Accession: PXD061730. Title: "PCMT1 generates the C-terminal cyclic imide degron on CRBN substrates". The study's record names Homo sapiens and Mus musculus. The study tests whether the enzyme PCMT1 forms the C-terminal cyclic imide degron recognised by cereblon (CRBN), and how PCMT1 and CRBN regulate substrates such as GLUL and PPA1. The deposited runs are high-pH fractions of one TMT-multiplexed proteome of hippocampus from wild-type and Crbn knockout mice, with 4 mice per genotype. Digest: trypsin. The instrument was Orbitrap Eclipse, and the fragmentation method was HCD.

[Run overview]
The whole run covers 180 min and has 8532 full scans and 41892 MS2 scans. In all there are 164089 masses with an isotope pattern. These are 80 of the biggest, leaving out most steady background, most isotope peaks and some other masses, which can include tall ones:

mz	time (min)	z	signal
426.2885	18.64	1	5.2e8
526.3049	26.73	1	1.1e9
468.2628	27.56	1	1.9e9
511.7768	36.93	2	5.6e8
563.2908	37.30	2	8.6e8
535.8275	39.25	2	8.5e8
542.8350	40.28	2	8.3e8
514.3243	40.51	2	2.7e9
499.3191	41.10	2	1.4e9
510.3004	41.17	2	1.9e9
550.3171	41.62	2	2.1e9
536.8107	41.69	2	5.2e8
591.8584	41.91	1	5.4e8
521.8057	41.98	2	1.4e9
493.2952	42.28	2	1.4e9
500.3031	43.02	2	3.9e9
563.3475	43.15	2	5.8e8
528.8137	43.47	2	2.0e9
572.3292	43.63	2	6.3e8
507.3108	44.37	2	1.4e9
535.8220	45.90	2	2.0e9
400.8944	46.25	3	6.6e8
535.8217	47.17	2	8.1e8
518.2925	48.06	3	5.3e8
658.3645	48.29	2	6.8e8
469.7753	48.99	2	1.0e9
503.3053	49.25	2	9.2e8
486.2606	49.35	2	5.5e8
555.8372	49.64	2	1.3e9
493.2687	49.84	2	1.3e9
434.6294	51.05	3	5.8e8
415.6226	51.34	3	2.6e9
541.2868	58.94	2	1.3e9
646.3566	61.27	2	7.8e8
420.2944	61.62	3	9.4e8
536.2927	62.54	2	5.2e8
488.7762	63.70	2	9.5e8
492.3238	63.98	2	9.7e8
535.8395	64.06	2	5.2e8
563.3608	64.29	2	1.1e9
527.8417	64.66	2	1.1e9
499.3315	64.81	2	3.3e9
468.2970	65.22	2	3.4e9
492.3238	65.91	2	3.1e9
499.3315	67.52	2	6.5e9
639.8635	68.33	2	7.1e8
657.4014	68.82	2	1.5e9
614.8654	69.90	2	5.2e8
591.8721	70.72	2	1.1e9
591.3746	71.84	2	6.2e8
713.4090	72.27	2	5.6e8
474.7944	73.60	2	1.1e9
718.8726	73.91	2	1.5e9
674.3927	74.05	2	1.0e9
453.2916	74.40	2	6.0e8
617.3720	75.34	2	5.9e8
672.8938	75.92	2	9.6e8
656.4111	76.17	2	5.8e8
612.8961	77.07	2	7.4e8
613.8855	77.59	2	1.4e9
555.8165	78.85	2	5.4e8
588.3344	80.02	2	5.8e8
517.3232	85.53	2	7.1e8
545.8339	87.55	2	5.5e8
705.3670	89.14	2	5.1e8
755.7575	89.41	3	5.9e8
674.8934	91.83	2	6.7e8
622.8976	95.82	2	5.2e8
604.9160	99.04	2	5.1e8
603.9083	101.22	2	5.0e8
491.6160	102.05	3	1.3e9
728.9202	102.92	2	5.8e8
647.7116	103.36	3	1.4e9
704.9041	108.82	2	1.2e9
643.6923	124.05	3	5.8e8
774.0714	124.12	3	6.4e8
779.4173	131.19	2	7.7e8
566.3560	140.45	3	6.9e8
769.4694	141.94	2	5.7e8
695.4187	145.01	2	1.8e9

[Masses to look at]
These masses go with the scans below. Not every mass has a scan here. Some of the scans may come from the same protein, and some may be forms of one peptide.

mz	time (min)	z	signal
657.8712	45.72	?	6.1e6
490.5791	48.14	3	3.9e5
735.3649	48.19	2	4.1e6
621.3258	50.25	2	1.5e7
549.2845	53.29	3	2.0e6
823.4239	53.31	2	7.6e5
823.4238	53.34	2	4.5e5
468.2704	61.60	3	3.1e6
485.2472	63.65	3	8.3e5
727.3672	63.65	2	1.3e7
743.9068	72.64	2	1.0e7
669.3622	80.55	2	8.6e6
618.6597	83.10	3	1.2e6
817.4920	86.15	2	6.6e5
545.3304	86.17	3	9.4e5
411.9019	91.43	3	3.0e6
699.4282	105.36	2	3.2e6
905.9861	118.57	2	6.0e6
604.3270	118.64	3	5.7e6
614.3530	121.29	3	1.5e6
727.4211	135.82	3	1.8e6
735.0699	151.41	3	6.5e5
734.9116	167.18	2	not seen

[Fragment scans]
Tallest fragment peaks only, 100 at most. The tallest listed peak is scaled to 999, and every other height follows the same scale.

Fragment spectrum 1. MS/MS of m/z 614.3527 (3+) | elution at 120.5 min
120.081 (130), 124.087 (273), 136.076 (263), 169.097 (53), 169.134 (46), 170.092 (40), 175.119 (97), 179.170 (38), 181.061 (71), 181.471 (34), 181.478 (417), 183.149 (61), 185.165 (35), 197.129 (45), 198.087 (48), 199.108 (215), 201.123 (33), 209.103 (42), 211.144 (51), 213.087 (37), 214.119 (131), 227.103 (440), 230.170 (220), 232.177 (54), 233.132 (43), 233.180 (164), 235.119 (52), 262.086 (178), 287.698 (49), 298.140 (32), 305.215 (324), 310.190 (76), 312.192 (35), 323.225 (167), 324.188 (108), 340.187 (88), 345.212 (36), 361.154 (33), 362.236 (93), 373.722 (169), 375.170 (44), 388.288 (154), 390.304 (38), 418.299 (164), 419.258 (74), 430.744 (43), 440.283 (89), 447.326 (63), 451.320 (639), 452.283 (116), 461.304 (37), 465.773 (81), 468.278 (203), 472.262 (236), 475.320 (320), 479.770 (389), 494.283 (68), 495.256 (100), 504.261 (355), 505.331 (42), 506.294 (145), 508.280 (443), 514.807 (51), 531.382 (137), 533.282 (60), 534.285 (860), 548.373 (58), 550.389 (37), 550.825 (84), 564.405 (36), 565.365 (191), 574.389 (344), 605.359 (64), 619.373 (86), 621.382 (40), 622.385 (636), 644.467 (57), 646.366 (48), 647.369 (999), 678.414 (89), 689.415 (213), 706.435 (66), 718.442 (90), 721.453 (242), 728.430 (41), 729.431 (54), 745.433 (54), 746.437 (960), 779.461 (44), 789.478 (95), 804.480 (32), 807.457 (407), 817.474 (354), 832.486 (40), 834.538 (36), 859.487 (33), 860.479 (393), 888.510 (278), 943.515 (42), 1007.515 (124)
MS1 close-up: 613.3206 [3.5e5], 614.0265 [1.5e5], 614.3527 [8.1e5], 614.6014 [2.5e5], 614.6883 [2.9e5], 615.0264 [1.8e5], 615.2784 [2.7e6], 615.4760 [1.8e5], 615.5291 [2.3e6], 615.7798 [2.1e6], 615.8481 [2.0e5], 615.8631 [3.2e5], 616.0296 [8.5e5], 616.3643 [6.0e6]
ID: (tmtpro)-NDIVNM(ox)LVGNK(tmtpro)
Confidence: near certain, 99%
Interpreted peaks: [(647.369, "b3"), (746.437, "b4"), (534.285, "b2"), (451.320, "y1"), (622.385, "y3"), (860.479, "b5"), (305.215, "tag ion"), (721.453, "y4"), (565.365, "y2"), (506.294, "a2"), (1007.515, "b6"), (718.442, "a4"), (619.373, "a3"), (419.258, "b1"), (605.359, "y3-NH3"), (375.170, "internal NM(ox)L"), (943.515, "b6-CH4SO"), (728.430, "b4-H2O"), (832.486, "a5"), (834.538, "y5"), (361.154, "internal VNM(ox)")]

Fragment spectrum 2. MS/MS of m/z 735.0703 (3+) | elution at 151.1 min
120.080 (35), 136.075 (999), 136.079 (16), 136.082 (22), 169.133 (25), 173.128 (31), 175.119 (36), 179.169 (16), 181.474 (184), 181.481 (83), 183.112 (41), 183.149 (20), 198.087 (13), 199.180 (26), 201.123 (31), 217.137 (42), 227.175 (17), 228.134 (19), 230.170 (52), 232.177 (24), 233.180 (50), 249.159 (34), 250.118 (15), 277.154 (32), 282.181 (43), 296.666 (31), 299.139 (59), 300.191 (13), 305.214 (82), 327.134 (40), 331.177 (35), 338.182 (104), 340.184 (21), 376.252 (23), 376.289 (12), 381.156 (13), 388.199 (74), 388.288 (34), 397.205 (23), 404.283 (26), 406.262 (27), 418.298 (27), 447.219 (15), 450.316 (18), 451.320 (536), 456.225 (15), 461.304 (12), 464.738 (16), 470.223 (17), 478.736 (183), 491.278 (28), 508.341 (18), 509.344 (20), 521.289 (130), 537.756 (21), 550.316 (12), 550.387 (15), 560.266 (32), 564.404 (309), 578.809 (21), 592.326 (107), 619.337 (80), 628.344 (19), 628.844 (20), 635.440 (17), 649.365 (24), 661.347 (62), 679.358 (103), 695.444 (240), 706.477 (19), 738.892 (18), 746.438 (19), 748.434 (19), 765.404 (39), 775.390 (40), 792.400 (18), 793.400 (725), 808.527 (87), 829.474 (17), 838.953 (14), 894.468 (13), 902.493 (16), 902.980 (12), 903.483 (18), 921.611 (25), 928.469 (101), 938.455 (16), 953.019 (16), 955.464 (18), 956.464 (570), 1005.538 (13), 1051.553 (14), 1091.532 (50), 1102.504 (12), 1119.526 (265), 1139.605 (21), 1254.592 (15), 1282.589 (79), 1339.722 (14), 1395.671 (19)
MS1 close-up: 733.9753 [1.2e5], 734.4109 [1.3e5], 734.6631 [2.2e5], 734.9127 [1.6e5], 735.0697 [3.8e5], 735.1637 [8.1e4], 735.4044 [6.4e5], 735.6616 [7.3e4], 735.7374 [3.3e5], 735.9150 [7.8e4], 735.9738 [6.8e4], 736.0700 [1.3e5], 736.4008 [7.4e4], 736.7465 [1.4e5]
ID: (tmtpro)-TDASNYYYLIMLK(tmtpro)
Confidence: near certain, 99%
Interpreted peaks: [(136.075, "imm Y"), (793.400, "b5"), (956.464, "b6"), (451.320, "y1"), (564.404, "y2"), (1119.526, "b7"), (695.444, "y3"), (521.289, "b2"), (592.326, "b3"), (679.358, "b4"), (928.469, "a6"), (808.527, "y4"), (305.214, "tag ion"), (1282.589, "b8"), (661.347, "b4-H2O"), (299.139, "internal YY-CO"), (1091.532, "a7"), (327.134, "internal YY"), (775.390, "b5-H2O"), (765.404, "a5"), (249.159, "internal YL-CO"), (277.154, "internal YL"), (406.262, "b1"), (199.180, "internal LI-CO"), (921.611, "y5"), (1395.671, "b9"), (227.175, "internal LI"), (938.455, "b6-H2O"), (1254.592, "a8"), (1102.504, "b7-NH3")]

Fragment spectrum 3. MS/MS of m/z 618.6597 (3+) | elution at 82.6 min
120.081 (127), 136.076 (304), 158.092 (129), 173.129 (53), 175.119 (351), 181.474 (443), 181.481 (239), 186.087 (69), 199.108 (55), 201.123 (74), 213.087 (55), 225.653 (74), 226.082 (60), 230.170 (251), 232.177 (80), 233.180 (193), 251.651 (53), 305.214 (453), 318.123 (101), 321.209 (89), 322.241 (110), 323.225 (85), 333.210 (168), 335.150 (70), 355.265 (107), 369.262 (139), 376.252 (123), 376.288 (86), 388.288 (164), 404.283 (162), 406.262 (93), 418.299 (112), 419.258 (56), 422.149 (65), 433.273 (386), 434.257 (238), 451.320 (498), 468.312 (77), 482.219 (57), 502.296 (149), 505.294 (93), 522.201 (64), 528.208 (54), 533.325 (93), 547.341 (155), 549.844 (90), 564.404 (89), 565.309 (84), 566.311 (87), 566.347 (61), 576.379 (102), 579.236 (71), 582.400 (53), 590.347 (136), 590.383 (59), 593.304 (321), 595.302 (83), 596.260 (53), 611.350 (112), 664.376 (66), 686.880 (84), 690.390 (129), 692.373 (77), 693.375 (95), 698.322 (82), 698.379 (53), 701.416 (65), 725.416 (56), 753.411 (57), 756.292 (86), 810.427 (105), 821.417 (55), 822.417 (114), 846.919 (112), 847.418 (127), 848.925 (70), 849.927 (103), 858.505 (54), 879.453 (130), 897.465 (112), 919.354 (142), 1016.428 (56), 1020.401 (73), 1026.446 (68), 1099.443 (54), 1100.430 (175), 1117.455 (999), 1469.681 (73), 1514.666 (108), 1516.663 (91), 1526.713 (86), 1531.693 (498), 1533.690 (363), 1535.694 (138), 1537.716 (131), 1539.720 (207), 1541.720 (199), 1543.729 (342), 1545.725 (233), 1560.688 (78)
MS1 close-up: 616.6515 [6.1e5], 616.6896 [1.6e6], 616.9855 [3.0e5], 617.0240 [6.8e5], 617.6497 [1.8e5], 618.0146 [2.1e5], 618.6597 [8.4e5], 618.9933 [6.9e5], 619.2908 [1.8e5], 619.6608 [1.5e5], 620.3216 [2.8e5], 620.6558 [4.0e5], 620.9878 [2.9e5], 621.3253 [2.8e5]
ID: (tmtpro)-K(tmtpro)PTYC(cam)NFC(cam)R
Confidence: near certain, 99%
Interpreted peaks: [(1117.455, "y8"), (305.214, "tag ion"), (175.119, "y1"), (136.076, "imm Y"), (1100.430, "y8-NH3"), (919.354, "y6"), (369.262, "b1(2+)"), (158.092, "y1-NH3"), (120.081, "imm F"), (318.123, "y2-NH3"), (549.844, "b4(2+)"), (756.292, "y5"), (686.880, "b6(2+)"), (468.312, "b3(2+)"), (1020.401, "y7"), (579.236, "y4-NH3"), (335.150, "y2"), (422.149, "internal C(cam)NF"), (522.201, "internal PTYC(cam)"), (482.219, "y3"), (1099.443, "y8-H2O"), (596.260, "y4")]

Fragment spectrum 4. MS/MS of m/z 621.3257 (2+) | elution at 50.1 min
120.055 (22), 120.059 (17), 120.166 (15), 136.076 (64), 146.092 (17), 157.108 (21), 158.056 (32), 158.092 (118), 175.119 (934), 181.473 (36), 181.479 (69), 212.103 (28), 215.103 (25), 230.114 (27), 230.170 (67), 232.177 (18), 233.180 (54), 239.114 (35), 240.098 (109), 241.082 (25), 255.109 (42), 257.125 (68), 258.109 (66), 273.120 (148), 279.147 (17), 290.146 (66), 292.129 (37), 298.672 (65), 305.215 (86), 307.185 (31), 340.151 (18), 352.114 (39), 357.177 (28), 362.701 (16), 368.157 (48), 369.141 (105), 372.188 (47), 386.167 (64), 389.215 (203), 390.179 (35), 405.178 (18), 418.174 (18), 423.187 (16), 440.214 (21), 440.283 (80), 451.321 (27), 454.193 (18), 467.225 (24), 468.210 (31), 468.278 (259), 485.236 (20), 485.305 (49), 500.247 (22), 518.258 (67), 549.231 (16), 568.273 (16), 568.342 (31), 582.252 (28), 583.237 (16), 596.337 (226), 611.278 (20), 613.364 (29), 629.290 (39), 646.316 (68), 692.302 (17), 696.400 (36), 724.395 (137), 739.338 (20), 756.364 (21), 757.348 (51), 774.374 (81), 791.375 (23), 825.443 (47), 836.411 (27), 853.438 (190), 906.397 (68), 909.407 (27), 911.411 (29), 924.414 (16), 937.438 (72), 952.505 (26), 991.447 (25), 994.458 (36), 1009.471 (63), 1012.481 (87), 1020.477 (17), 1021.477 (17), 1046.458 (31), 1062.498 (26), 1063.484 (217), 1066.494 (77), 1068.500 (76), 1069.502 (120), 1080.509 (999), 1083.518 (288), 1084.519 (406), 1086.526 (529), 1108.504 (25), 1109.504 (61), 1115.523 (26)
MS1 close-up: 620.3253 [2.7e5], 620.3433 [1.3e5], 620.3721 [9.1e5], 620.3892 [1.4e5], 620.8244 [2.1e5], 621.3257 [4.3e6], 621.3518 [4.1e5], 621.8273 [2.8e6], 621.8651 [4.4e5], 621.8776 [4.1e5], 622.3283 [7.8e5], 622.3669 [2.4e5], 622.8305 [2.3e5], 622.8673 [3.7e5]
ID: (tmtpro)-YQQEVDR
Confidence: near certain, 99%
Interpreted peaks: [(175.119, "y1"), (468.278, "b1"), (596.337, "b2"), (389.215, "y3"), (853.438, "b4"), (273.120, "y2-NH3"), (724.395, "b3"), (158.092, "y1-NH3"), (305.215, "tag ion"), (774.374, "y6"), (440.283, "a1"), (646.316, "y5"), (518.258, "y4"), (290.146, "y2"), (386.167, "internal QQE"), (136.076, "imm Y"), (757.348, "y6-NH3"), (368.157, "internal QQE-H2O"), (372.188, "y3-NH3"), (825.443, "a4"), (629.290, "y5-NH3"), (696.400, "a3"), (568.342, "a2"), (357.177, "internal QEV"), (836.411, "b4-NH3"), (952.505, "b5"), (500.247, "y4-H2O"), (756.364, "y6-H2O"), (157.108, "y1-H2O"), (485.236, "internal QQEV")]

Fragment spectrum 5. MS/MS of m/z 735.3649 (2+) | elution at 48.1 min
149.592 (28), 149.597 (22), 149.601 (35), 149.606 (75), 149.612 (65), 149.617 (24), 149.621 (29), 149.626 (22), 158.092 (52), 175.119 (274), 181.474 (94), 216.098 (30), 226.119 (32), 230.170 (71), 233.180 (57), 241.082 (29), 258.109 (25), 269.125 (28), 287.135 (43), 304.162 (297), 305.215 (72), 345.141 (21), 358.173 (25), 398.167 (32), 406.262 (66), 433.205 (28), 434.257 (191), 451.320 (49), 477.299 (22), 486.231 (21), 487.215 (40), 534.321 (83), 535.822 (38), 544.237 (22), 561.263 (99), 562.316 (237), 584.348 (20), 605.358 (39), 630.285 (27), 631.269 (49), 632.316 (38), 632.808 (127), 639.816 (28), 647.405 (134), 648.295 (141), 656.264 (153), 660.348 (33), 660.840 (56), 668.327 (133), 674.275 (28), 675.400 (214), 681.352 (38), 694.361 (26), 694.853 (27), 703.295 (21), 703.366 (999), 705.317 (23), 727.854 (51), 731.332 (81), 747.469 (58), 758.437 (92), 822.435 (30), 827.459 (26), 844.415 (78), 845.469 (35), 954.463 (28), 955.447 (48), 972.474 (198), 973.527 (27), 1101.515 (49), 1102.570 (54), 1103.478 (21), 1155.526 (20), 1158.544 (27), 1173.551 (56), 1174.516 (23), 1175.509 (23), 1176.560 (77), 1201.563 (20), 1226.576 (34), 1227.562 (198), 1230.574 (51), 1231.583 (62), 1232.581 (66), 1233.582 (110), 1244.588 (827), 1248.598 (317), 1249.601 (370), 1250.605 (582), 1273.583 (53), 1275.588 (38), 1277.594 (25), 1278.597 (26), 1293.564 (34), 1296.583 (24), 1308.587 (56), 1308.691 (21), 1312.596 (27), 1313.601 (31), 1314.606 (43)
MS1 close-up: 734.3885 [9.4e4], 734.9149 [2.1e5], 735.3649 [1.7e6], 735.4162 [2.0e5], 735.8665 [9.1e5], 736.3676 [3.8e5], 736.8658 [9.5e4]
ID: (tmtpro)-EQLM(ox)SQEER
Confidence: near certain, 99%
Interpreted peaks: [(703.366, "p-CH4SO(2+)"), (304.162, "y2"), (175.119, "y1"), (562.316, "b2"), (675.400, "b3"), (972.474, "y8-CH4SO"), (434.257, "b1"), (648.295, "y5"), (647.405, "a3"), (561.263, "y4"), (758.437, "b4-CH4SO"), (534.321, "a2"), (731.332, "y6-CH4SO"), (844.415, "y7-CH4SO"), (305.215, "tag ion"), (406.262, "a1"), (1102.570, "b7-CH4SO"), (158.092, "y1-NH3"), (631.269, "y5-NH3"), (287.135, "y2-NH3"), (845.469, "b5-CH4SO"), (398.167, "y6(2+)"), (822.435, "b4"), (433.205, "y3"), (630.285, "y5-H2O"), (973.527, "b6-CH4SO"), (1278.597, "b8-NH3"), (1277.594, "b8-H2O"), (544.237, "y4-NH3"), (345.141, "internal SQE")]

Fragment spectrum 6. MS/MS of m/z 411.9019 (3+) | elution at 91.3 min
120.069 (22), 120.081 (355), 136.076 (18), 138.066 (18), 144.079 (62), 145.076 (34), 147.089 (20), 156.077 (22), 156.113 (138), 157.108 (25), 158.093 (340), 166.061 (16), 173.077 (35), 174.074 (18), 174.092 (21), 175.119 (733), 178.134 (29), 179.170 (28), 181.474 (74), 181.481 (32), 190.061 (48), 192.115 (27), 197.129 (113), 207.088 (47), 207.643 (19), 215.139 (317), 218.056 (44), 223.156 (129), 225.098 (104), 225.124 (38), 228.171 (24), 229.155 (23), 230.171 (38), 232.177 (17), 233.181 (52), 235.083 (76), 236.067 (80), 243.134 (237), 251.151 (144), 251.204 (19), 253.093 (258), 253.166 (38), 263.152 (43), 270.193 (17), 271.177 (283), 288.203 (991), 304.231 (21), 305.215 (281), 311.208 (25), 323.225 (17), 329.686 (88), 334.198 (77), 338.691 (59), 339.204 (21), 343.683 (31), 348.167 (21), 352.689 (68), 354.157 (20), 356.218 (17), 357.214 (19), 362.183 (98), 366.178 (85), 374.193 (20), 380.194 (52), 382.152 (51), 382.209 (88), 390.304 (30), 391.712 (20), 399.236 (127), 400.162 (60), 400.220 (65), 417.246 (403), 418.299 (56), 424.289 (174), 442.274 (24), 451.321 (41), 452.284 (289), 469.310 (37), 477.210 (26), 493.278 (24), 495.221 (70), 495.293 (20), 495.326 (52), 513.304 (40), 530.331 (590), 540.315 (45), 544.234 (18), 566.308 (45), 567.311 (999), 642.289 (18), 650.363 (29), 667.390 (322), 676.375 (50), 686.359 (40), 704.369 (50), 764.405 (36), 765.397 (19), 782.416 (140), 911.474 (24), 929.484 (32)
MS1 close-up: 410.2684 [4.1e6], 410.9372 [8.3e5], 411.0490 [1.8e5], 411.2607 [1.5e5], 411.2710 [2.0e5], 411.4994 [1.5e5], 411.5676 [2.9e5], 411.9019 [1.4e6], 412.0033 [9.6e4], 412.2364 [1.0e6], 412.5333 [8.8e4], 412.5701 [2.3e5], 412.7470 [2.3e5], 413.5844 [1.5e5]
ID: (tmtpro)-FDHLEIR
Confidence: near certain, 99%
Interpreted peaks: [(567.311, "b2"), (288.203, "y2"), (175.119, "y1"), (530.331, "y4"), (417.246, "y3"), (120.081, "imm F"), (158.093, "y1-NH3"), (667.390, "y5"), (215.139, "internal LE-CO"), (452.284, "b1"), (271.177, "y2-NH3"), (305.215, "tag ion"), (253.093, "internal DH"), (243.134, "internal LE"), (424.289, "a1"), (251.151, "internal HL"), (782.416, "y6"), (223.156, "internal HL-CO"), (399.236, "y3-H2O"), (225.098, "internal DH-CO"), (362.183, "internal HLE-H2O"), (366.178, "internal DHL"), (334.198, "y5(2+)"), (495.221, "internal DHLE"), (352.689, "b3(2+)"), (400.220, "y3-NH3"), (380.194, "internal HLE"), (704.369, "b3"), (676.375, "a3"), (513.304, "y4-NH3"), (686.359, "b3-H2O"), (225.124, "internal LE-H2O"), (764.405, "y6-H2O"), (343.683, "b3-H2O(2+)"), (650.363, "y5-NH3"), (157.108, "y1-H2O"), (493.278, "internal HLEI"), (391.712, "y6(2+)"), (765.397, "y6-NH3"), (270.193, "y2-H2O"), (356.218, "internal LEI")]

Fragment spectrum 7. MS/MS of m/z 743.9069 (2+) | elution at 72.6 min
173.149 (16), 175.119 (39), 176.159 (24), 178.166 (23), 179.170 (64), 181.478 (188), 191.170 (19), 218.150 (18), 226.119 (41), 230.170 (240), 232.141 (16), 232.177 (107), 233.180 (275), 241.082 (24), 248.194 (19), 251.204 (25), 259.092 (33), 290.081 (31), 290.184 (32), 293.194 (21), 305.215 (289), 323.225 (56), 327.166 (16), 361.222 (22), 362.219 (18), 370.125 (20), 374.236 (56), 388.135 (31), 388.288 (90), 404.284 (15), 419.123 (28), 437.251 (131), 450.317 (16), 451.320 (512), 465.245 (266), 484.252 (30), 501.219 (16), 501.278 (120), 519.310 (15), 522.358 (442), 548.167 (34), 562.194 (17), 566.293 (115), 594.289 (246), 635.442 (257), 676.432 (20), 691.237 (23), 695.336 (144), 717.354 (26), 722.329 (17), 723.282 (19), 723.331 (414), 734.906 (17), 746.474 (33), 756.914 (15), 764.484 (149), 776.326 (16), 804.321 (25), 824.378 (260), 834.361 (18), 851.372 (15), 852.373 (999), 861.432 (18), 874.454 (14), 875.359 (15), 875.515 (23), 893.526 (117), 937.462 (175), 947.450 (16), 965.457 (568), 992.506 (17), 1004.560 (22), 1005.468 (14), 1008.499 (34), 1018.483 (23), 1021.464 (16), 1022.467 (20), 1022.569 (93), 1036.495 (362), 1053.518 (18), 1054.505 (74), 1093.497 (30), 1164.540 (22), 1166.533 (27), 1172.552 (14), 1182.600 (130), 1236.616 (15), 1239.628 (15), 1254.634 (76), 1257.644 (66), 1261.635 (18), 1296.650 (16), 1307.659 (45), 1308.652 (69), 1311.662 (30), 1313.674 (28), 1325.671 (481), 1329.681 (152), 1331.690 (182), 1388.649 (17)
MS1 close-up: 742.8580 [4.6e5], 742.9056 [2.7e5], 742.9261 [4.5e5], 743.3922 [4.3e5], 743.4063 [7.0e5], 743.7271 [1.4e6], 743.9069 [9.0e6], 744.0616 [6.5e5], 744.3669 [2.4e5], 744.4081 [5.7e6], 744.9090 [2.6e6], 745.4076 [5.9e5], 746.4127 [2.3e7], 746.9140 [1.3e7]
ID: (tmtpro)-C(cam)EEEIAK(tmtpro)
Confidence: toss-up, 50%
Runners-up: (tmtpro)-C(cam)EEELAK(tmtpro) - toss-up, 50%
Interpreted peaks, taking the likeliest candidate: [(852.373, "b4"), (965.457, "b5"), (451.320, "y1"), (522.358, "y2"), (723.331, "b3"), (1036.495, "b6"), (305.215, "tag ion"), (465.245, "b1"), (824.378, "a4"), (635.442, "y3"), (594.289, "b2"), (937.462, "a5"), (764.484, "y4"), (695.336, "a3"), (437.251, "a1"), (893.526, "y5"), (566.293, "a2"), (1022.569, "y6"), (374.236, "y4-NH3(2+)"), (1008.499, "a6"), (259.092, "internal EE"), (746.474, "y4-H2O"), (388.135, "internal EEE"), (241.082, "internal EE-H2O"), (875.515, "y5-H2O"), (1018.483, "b6-H2O"), (1004.560, "y6-H2O"), (370.125, "internal EEE-H2O"), (834.361, "b4-H2O"), (734.906, "p-H2O(2+)"), (947.450, "b5-H2O"), (501.219, "internal EEEI")]

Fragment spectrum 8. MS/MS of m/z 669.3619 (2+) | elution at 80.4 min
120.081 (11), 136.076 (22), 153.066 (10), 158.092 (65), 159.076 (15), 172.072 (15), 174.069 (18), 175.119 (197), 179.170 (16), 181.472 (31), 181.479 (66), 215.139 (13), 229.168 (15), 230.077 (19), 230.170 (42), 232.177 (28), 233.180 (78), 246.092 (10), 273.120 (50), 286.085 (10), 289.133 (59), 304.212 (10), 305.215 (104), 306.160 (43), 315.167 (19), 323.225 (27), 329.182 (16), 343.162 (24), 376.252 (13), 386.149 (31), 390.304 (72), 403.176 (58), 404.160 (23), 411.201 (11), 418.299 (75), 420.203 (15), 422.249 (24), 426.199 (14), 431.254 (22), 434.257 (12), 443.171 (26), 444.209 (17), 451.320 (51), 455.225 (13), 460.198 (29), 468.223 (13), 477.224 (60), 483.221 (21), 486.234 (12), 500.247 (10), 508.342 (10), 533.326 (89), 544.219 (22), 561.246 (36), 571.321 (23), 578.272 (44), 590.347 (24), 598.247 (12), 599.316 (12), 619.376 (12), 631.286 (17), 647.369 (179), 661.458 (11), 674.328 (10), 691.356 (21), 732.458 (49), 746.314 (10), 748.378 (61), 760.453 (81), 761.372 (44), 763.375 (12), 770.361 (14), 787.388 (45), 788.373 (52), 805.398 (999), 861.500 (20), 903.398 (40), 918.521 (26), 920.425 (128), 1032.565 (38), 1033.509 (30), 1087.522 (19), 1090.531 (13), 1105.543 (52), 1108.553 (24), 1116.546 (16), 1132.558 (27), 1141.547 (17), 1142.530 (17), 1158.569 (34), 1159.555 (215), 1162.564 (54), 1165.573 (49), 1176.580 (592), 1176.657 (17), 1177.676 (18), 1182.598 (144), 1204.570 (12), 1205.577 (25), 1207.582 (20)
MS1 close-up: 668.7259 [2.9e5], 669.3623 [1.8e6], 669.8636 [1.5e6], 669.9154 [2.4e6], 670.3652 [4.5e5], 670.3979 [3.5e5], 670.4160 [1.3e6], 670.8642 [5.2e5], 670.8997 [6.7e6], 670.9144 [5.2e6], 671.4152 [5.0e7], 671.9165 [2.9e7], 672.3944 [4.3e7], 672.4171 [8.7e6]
ID: (tmtpro)-IDGGITGNMR
Confidence: near certain, 99%
Interpreted peaks: [(805.398, "y8"), (175.119, "y1"), (647.369, "b4"), (920.425, "y9"), (305.215, "tag ion"), (533.326, "b2"), (760.453, "b5"), (418.299, "b1"), (390.304, "a1"), (158.092, "y1-NH3"), (748.378, "y7"), (477.224, "y4"), (289.133, "y2-NH3"), (403.176, "y3-NH3"), (788.373, "y8-NH3"), (273.120, "internal TGN"), (732.458, "a5"), (787.388, "y8-H2O"), (578.272, "y5"), (306.160, "y2"), (903.398, "y9-NH3"), (1032.565, "b8"), (561.246, "y5-NH3"), (460.198, "y4-NH3"), (918.521, "b7"), (590.347, "b3"), (343.162, "internal DGGI"), (404.160, "internal TGNM"), (691.356, "y6"), (861.500, "b6"), (230.077, "internal DGG"), (329.182, "internal GGIT"), (420.203, "y3"), (172.072, "internal GN"), (159.076, "internal TG"), (215.139, "internal IT"), (619.376, "a4"), (674.328, "y6-NH3"), (246.092, "internal NM")]

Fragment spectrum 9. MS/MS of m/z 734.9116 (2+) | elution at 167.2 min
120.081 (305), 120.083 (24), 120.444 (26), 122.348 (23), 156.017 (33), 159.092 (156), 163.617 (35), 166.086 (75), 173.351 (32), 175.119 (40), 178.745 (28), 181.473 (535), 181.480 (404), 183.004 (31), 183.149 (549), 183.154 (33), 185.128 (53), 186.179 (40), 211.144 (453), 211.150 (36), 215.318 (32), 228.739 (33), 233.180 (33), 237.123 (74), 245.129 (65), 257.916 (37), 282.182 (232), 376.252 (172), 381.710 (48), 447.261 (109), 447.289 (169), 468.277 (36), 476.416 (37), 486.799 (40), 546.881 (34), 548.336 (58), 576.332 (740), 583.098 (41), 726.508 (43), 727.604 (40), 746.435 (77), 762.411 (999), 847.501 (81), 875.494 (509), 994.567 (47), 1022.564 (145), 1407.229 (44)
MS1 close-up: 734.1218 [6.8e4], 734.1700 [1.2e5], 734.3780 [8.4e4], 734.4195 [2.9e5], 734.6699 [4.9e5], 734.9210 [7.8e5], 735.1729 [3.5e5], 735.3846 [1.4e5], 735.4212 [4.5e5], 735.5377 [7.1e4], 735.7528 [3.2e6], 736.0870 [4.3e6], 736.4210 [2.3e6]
ID: (tmtpro)-AAEWLFPLAF
Confidence: near certain, 99%
Interpreted peaks: [(762.411, "b4"), (576.332, "b3"), (183.149, "internal PL-CO"), (875.494, "b5"), (211.144, "internal PL"), (120.081, "imm F"), (282.182, "internal PLA"), (376.252, "b1"), (447.289, "b2"), (159.092, "imm W"), (1022.564, "b6"), (447.261, "y4"), (847.501, "a5"), (166.086, "y1"), (237.123, "y2"), (245.129, "internal FP"), (548.336, "a3"), (185.128, "internal LA"), (994.567, "a6")]

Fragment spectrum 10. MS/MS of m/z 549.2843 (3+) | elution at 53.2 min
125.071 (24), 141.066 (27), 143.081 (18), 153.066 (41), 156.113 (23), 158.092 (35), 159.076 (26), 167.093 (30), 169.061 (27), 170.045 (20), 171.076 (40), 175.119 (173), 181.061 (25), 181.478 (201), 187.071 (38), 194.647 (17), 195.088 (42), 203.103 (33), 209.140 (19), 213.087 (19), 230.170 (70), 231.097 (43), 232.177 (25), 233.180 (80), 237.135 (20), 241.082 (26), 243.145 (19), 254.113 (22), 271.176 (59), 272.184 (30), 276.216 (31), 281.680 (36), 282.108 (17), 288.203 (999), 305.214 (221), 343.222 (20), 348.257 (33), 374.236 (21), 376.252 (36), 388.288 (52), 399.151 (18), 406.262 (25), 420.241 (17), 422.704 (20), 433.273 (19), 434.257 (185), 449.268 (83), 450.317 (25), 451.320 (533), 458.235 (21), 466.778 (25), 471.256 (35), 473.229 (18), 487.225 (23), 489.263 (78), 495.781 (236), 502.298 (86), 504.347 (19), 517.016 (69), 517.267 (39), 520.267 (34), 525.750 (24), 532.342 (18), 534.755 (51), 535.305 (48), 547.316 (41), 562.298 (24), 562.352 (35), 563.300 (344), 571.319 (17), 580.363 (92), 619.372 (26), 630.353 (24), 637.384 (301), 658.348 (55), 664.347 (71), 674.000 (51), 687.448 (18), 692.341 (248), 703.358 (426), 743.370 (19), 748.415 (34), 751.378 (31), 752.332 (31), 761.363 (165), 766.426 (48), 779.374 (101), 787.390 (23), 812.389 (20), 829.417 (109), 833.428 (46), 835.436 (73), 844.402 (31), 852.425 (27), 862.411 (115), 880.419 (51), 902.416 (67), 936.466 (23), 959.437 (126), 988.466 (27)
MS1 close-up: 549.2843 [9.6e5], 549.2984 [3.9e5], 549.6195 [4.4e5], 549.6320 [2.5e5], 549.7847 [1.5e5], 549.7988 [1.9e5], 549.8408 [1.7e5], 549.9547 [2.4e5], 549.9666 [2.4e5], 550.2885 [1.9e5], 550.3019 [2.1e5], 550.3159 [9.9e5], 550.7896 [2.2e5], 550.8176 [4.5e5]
ID: (tmtpro)-EEESTEGEK(tmtpro)
Confidence: near certain, 99%
Interpreted peaks: [(451.320, "y1"), (563.300, "b2"), (637.384, "y3"), (692.341, "b3"), (305.214, "tag ion"), (434.257, "b1"), (761.363, "b4-H2O"), (862.411, "b5-H2O"), (779.374, "b4"), (580.363, "y2"), (664.347, "a3"), (880.419, "b5"), (766.426, "y4"), (535.305, "a2"), (281.680, "y2-H2O(2+)"), (562.352, "y2-H2O"), (748.415, "y4-H2O"), (751.378, "a4"), (852.425, "a5"), (619.372, "y3-H2O"), (406.262, "a1")]

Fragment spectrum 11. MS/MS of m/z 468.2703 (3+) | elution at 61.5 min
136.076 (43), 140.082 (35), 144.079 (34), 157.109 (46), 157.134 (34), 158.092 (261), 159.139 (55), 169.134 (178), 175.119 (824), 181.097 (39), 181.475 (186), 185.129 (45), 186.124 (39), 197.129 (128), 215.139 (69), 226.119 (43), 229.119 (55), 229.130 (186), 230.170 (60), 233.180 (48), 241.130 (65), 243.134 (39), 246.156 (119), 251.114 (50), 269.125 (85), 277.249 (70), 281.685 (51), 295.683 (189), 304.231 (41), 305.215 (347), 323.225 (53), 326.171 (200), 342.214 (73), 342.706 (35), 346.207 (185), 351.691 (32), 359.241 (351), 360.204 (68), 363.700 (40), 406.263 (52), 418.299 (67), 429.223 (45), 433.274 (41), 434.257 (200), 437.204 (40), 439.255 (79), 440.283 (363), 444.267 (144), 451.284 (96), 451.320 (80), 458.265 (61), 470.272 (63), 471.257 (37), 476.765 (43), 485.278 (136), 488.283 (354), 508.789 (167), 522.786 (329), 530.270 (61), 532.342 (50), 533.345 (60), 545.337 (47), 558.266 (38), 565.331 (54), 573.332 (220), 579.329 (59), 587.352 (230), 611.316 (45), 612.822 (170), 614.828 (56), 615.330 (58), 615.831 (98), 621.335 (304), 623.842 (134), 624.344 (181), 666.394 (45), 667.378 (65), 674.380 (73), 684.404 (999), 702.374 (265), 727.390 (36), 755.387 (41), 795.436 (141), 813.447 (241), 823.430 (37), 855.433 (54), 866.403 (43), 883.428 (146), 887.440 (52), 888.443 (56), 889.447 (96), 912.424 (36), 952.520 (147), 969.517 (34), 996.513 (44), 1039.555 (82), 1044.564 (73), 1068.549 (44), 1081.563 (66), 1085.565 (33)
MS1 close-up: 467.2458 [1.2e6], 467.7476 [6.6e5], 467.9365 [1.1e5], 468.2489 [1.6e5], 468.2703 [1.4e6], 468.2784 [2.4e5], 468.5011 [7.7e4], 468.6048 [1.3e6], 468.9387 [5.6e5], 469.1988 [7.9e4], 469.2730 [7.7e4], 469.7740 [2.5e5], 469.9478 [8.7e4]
ID: (tmtpro)-EREPVELAR
Confidence: near certain, 99%
Interpreted peaks: [(684.404, "y6"), (175.119, "y1"), (488.283, "y4"), (359.241, "y3"), (305.215, "tag ion"), (522.786, "b6(2+)"), (702.374, "b3-NH3"), (158.092, "y1-NH3"), (813.447, "y7"), (587.352, "y5"), (573.332, "b2-NH3"), (326.171, "internal EPV"), (434.257, "b1"), (295.683, "b2(2+)"), (229.130, "y2-NH3"), (169.134, "internal PV-CO"), (952.520, "y8-NH3"), (795.436, "y7-H2O"), (485.278, "y8(2+)"), (197.129, "internal PV"), (246.156, "y2"), (439.255, "internal PVEL"), (342.214, "y3-NH3"), (1044.564, "b6"), (215.139, "internal EL-CO"), (360.204, "b3(2+)"), (667.378, "y6-NH3"), (470.272, "y4-H2O"), (458.265, "b5(2+)"), (579.329, "b7(2+)"), (229.119, "internal VE"), (406.263, "a1"), (157.109, "y1-H2O"), (185.129, "internal LA"), (666.394, "y6-H2O"), (476.765, "y8-NH3(2+)"), (243.134, "internal EL"), (471.257, "y4-NH3"), (342.706, "y6(2+)"), (157.134, "internal LA-CO"), (351.691, "b3-NH3(2+)")]

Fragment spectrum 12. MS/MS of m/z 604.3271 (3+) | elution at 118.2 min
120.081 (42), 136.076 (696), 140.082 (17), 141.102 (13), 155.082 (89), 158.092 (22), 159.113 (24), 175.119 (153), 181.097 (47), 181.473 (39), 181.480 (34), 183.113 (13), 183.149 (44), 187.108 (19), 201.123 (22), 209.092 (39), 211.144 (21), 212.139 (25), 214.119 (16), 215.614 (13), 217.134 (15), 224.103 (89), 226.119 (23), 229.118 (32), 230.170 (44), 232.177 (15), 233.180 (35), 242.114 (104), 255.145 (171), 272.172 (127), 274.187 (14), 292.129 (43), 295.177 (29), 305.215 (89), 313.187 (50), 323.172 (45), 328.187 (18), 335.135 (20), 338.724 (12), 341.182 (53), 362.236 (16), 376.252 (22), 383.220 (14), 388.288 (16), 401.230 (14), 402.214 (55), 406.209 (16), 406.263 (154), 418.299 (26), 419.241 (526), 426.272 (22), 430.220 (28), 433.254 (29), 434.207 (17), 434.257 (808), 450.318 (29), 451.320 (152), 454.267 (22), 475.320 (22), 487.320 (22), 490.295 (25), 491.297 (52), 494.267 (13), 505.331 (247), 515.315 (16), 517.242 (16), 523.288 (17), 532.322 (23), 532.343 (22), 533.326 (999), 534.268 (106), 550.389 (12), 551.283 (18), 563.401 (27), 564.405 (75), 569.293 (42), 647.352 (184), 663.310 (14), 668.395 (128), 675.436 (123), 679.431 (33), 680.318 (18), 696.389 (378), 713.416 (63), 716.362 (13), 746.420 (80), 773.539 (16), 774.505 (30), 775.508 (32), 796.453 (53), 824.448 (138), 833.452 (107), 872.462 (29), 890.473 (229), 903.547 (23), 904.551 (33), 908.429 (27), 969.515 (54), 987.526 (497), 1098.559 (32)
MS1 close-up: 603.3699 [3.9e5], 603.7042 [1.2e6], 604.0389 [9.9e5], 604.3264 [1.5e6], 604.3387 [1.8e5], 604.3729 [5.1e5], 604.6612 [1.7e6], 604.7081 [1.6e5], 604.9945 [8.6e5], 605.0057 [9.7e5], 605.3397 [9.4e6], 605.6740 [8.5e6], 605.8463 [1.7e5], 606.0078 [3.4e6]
ID: (tmtpro)-EVYQPGSVLDFPR
Confidence: near certain, 99%
Interpreted peaks: [(533.326, "b2"), (434.257, "b1"), (136.076, "imm Y"), (419.241, "y3"), (987.526, "y9"), (696.389, "b3"), (505.331, "a2"), (890.473, "y8"), (647.352, "y5"), (255.145, "y2-NH3"), (406.263, "a1"), (175.119, "y1"), (824.448, "b4"), (668.395, "a3"), (272.172, "y2"), (833.452, "y7"), (534.268, "y4"), (242.114, "internal PGS"), (305.215, "tag ion"), (155.082, "internal PG"), (224.103, "internal PGS-H2O"), (746.420, "y6"), (402.214, "y3-NH3"), (969.515, "y9-H2O"), (341.182, "internal PGSV"), (796.453, "a4"), (292.129, "internal YQ"), (120.081, "imm F"), (569.293, "internal PGSVLD"), (1098.559, "y10-NH3"), (229.118, "internal LD"), (872.462, "y8-H2O"), (159.113, "internal SV-CO"), (226.119, "internal QP"), (201.123, "internal LD-CO"), (454.267, "internal PGSVL"), (158.092, "y1-NH3"), (187.108, "internal SV"), (328.187, "internal VLD"), (515.315, "b2-H2O"), (517.242, "y4-NH3"), (401.230, "y3-H2O"), (494.267, "y9(2+)")]

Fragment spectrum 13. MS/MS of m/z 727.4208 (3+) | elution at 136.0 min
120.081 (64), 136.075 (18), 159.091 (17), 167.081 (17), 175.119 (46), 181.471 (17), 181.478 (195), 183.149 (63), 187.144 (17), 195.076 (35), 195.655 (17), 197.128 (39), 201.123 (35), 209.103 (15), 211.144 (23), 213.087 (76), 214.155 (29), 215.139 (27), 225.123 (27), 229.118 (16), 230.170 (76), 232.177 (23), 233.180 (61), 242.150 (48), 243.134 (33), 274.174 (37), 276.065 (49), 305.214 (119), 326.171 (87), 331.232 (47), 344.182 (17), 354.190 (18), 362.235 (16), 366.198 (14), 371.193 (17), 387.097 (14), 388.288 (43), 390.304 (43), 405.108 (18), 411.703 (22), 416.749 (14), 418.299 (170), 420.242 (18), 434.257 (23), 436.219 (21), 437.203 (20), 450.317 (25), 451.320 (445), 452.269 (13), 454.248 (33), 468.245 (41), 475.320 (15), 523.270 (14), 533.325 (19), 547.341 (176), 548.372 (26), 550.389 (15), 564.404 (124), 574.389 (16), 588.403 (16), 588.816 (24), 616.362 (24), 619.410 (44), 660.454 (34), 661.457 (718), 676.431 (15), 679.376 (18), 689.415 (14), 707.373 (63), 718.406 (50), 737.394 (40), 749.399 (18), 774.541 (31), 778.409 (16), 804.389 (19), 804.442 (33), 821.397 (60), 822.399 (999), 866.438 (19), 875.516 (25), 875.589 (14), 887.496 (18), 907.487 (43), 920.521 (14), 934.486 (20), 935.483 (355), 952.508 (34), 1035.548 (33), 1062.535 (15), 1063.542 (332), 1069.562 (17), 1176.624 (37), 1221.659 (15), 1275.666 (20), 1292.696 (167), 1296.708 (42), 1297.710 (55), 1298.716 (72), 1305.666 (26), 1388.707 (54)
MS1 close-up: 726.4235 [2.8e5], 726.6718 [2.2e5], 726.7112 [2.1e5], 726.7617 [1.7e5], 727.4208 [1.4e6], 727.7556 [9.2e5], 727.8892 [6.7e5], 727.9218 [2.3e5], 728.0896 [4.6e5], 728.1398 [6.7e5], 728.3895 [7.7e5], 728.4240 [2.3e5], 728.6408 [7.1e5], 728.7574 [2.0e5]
ID: (tmtpro)-IEC(cam)DIQLETIPLK(tmtpro)
Confidence: near certain, 99%
Interpreted peaks: [(822.399, "b4"), (661.457, "y3"), (451.320, "y1"), (935.483, "b5"), (1063.542, "b6"), (547.341, "b2"), (418.299, "b1"), (564.404, "y2"), (305.214, "tag ion"), (326.171, "internal LET-H2O"), (707.373, "b3"), (183.149, "internal IP-CO"), (1388.707, "b9-H2O"), (276.065, "internal C(cam)D"), (242.150, "internal IQ"), (331.232, "y3(2+)"), (390.304, "a1"), (907.487, "a5"), (197.128, "internal TI-H2O"), (1176.624, "b7"), (201.123, "internal DI-CO"), (1035.548, "a6"), (243.134, "internal LE"), (774.541, "y4"), (214.155, "internal IQ-CO"), (215.139, "internal TI"), (225.123, "internal LE-H2O"), (1305.666, "b8"), (211.144, "internal IP"), (804.389, "b4-H2O"), (679.376, "a3"), (405.108, "internal EC(cam)D"), (187.144, "internal TI-CO"), (344.182, "internal LET"), (371.193, "internal QLE"), (229.118, "internal DI"), (875.589, "y5"), (387.097, "internal EC(cam)D-H2O")]

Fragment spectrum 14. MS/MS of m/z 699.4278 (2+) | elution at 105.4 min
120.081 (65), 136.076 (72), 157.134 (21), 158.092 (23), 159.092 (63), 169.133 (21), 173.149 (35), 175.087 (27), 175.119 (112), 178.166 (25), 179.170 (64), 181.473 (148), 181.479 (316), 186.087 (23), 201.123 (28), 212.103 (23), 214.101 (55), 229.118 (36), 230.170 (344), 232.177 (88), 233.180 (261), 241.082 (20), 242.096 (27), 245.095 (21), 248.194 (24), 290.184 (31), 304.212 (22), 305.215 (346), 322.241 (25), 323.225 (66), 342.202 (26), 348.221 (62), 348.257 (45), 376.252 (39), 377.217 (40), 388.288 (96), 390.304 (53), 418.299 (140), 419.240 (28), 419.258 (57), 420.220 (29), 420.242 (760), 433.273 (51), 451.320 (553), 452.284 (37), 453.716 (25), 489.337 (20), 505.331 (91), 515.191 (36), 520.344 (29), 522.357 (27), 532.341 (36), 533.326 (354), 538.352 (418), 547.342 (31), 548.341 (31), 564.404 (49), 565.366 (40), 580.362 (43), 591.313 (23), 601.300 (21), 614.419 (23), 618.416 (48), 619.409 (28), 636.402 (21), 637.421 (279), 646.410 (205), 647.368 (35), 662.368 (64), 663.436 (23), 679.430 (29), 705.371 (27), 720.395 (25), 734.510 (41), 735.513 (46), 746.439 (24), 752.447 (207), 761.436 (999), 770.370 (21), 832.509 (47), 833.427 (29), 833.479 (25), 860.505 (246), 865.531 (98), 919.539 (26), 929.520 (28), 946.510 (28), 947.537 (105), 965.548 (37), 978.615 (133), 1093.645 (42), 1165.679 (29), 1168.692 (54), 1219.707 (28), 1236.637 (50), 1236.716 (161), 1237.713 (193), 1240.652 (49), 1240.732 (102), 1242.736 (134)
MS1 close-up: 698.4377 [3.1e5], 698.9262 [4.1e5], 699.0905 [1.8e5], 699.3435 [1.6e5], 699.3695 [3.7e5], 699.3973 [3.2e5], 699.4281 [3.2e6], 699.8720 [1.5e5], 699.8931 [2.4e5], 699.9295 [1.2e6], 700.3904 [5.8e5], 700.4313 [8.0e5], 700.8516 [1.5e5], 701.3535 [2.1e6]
ID: (tmtpro)-DLLDVSK(tmtpro)
Confidence: near certain, 99%
Interpreted peaks: [(761.436, "b4"), (420.242, "b1"), (451.320, "y1"), (538.352, "y2"), (533.326, "b2"), (305.215, "tag ion"), (637.421, "y3"), (860.505, "b5"), (752.447, "y4"), (646.410, "b3"), (978.615, "y6"), (947.537, "b6"), (865.531, "y5"), (505.331, "a2"), (433.273, "y5(2+)"), (618.416, "a3"), (832.509, "a5"), (229.118, "internal LD"), (520.344, "y2-H2O"), (929.520, "b6-H2O"), (619.409, "y3-H2O"), (201.123, "internal LD-CO"), (342.202, "internal LLD"), (919.539, "a6")]
Apparently also in the isolation window: (tmtpro)-FIAGTGC(cam)LVR, 2+, precursor 699.40. Ions: y1 175.119, b2 565.366, b3 636.402, y6 705.371, y8 833.427, y9 946.510

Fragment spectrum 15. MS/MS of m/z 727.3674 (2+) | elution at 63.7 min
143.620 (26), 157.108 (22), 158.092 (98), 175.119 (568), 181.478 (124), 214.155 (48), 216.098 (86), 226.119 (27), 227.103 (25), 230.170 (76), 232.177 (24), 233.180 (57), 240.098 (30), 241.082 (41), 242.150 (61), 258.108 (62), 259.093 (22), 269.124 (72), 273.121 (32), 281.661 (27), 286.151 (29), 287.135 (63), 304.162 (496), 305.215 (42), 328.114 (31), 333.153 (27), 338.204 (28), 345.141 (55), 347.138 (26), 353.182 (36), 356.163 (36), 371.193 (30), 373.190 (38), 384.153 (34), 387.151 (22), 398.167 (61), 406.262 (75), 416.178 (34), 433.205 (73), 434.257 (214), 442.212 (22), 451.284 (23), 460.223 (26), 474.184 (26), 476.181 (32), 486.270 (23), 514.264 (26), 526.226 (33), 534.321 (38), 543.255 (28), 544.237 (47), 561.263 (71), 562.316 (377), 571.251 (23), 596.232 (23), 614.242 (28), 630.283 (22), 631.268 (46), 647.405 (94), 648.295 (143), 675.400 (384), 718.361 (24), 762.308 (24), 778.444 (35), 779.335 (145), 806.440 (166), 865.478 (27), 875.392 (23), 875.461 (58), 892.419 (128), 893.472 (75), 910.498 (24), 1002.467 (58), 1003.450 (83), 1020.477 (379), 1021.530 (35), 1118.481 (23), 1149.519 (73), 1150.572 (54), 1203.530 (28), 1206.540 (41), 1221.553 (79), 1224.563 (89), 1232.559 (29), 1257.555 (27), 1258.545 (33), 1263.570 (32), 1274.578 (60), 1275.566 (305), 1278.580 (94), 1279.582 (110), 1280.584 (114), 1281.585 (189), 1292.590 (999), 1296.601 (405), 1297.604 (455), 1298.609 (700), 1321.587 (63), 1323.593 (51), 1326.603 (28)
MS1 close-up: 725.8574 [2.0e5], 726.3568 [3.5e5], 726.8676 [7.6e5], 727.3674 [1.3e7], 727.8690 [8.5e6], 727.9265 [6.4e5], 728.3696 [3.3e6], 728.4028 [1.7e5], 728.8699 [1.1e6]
Against scan 5, the neutral mass is about 16.00 Da lighter. The peaks in common include scan 5's b1, b2, b3, y1, y2, y3, y4 and y5. Moved by the same mass: that scan's b4 to 806.440.
ID: (tmtpro)-EQLMSQEER
Confidence: near certain, 99%
Interpreted peaks: [(175.119, "y1"), (304.162, "y2"), (675.400, "b3"), (1020.477, "y8"), (562.316, "b2"), (434.257, "b1"), (806.440, "b4"), (779.335, "y6"), (648.295, "y5"), (892.419, "y7"), (158.092, "y1-NH3"), (647.405, "a3"), (216.098, "internal SQ"), (1003.450, "y8-NH3"), (406.262, "a1"), (893.472, "b5"), (433.205, "y3"), (561.263, "y4"), (287.135, "y2-NH3"), (258.108, "internal QE"), (242.150, "internal QL"), (1002.467, "y8-H2O"), (875.461, "b5-H2O"), (345.141, "internal SQE"), (1150.572, "b7"), (214.155, "internal QL-CO"), (544.237, "y4-NH3"), (631.268, "y5-NH3"), (305.215, "tag ion"), (241.082, "internal EE-H2O"), (534.321, "a2"), (373.190, "internal QLM"), (778.444, "a4"), (1021.530, "b6"), (416.178, "y3-NH3"), (476.181, "internal MSQE"), (240.098, "internal QE-H2O"), (286.151, "y2-H2O"), (543.255, "y4-H2O"), (865.478, "a5"), (460.223, "internal QLMS"), (474.184, "internal SQEE"), (347.138, "internal MSQ"), (718.361, "p-H2O(2+)"), (762.308, "y6-NH3"), (875.392, "y7-NH3"), (387.151, "internal QEE"), (630.283, "y5-H2O"), (157.108, "y1-H2O"), (259.093, "internal EE")]

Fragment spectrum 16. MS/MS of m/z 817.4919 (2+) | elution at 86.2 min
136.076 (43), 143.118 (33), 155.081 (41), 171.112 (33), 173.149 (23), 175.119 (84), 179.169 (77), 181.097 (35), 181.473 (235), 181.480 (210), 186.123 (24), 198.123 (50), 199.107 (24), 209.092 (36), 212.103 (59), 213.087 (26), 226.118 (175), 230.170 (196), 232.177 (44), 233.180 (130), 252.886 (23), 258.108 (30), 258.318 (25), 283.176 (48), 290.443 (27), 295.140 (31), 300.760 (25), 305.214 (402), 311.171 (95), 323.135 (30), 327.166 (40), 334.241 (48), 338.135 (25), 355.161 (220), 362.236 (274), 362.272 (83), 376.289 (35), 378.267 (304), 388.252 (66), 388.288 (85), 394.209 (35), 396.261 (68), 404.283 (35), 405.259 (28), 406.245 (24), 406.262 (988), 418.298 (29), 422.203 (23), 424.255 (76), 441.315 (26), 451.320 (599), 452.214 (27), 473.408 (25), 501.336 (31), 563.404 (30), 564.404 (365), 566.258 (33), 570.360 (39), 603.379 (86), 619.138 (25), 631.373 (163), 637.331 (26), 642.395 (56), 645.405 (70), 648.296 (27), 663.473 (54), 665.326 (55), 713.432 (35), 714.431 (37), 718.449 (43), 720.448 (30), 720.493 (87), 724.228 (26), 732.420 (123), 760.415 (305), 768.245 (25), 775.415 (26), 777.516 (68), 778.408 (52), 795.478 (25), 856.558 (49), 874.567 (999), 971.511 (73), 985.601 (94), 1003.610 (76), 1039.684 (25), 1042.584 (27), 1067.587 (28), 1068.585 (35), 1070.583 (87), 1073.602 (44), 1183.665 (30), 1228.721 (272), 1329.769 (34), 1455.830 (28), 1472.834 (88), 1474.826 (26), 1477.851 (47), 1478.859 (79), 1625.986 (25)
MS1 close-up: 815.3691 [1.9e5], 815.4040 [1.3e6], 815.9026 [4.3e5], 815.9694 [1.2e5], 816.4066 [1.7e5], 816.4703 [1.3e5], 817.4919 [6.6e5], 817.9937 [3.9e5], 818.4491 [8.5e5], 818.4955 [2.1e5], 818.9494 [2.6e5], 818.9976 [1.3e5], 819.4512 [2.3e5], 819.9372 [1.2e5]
ID: (tmtpro)-TPQEPGGVLK(tmtpro)
Confidence: near certain, 99%
Interpreted peaks: [(874.567, "y6"), (406.262, "b1"), (451.320, "y1"), (305.214, "tag ion"), (564.404, "y2"), (760.415, "b4"), (378.267, "a1"), (1228.721, "y9"), (355.161, "internal PQE"), (226.118, "internal PQ"), (631.373, "b3"), (732.420, "a4"), (311.171, "internal PGGV"), (985.601, "y7-H2O"), (720.493, "y4"), (1070.583, "b8"), (603.379, "a3"), (1003.610, "y7"), (424.255, "internal PGGVL"), (971.511, "b7"), (777.516, "y5"), (212.103, "internal PGG"), (663.473, "y3"), (198.123, "internal PQ-CO"), (155.081, "internal PG"), (566.258, "internal PQEPGG"), (258.108, "internal QE"), (1183.665, "b9"), (1042.584, "a8"), (452.214, "internal PQEP")]

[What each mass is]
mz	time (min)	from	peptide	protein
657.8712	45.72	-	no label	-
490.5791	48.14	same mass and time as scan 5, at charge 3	(tmtpro)-EQLM(ox)SQEER	Gnl1
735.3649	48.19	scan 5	(tmtpro)-EQLM(ox)SQEER	Gnl1
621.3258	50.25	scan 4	(tmtpro)-YQQEVDR	Kif5b (or a close relative)
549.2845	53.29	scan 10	(tmtpro)-EEESTEGEK(tmtpro)	Chd4
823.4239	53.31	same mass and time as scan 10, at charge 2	(tmtpro)-EEESTEGEK(tmtpro)	Chd4
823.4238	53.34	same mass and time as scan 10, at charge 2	(tmtpro)-EEESTEGEK(tmtpro)	Chd4
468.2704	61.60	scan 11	(tmtpro)-EREPVELAR	Sarm1
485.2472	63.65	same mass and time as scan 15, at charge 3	(tmtpro)-EQLMSQEER	Gnl1
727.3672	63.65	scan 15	(tmtpro)-EQLMSQEER	Gnl1
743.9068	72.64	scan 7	(tmtpro)-C(cam)EEEIAK(tmtpro) (I or L uncertain)	Kif5b
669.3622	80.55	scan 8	(tmtpro)-IDGGITGNMR	Chd4
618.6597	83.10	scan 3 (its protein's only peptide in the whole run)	(tmtpro)-K(tmtpro)PTYC(cam)NFC(cam)R	Dgkg (rests on one peptide)
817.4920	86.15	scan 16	(tmtpro)-TPQEPGGVLK(tmtpro)	Gnl1
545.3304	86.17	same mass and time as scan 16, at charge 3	(tmtpro)-TPQEPGGVLK(tmtpro)	Gnl1
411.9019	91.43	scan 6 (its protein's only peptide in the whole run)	(tmtpro)-FDHLEIR	Neto2 (rests on one peptide)
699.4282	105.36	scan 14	(tmtpro)-DLLDVSK(tmtpro)	Kif5b (or a close relative)
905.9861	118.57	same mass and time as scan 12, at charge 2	(tmtpro)-EVYQPGSVLDFPR	Gnl1
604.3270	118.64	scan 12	(tmtpro)-EVYQPGSVLDFPR	Gnl1
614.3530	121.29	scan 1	(tmtpro)-NDIVNM(ox)LVGNK(tmtpro)	Rab18
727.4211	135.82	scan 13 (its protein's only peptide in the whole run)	(tmtpro)-IEC(cam)DIQLETIPLK(tmtpro)	Vps13d (rests on one peptide)
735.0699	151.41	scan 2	(tmtpro)-TDASNYYYLIMLK(tmtpro)	Anln
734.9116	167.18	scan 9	(tmtpro)-AAEWLFPLAF	Sarm1

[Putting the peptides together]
- Scans 4, 7 and 14: 3 peptides of Kinesin-1 heavy chain (Kif5b, Q61768). These scans cover residues 144-150, 421-427 and 895-901 of its 963 residues. 2 of the peptides could also come from a close relative.
- Scans 5, 12, 15 and 16: 3 peptides of Guanine nucleotide-binding protein-like 1 (Gnl1, P36916). These scans cover residues 119-131, 142-150 and 263-272 of its 607 residues.
- Scans 8 and 10: 2 peptides of Chromodomain-helicase-DNA-binding protein 4 (Chd4, Q6PDQ2). These scans cover residues 1089-1098 and 1566-1574 of its 1915 residues.
- Scans 9 and 11: 2 peptides of NAD(+) hydrolase SARM1 (Sarm1, Q6PDS3). These scans cover residues 174-182 and 250-259 of its 724 residues.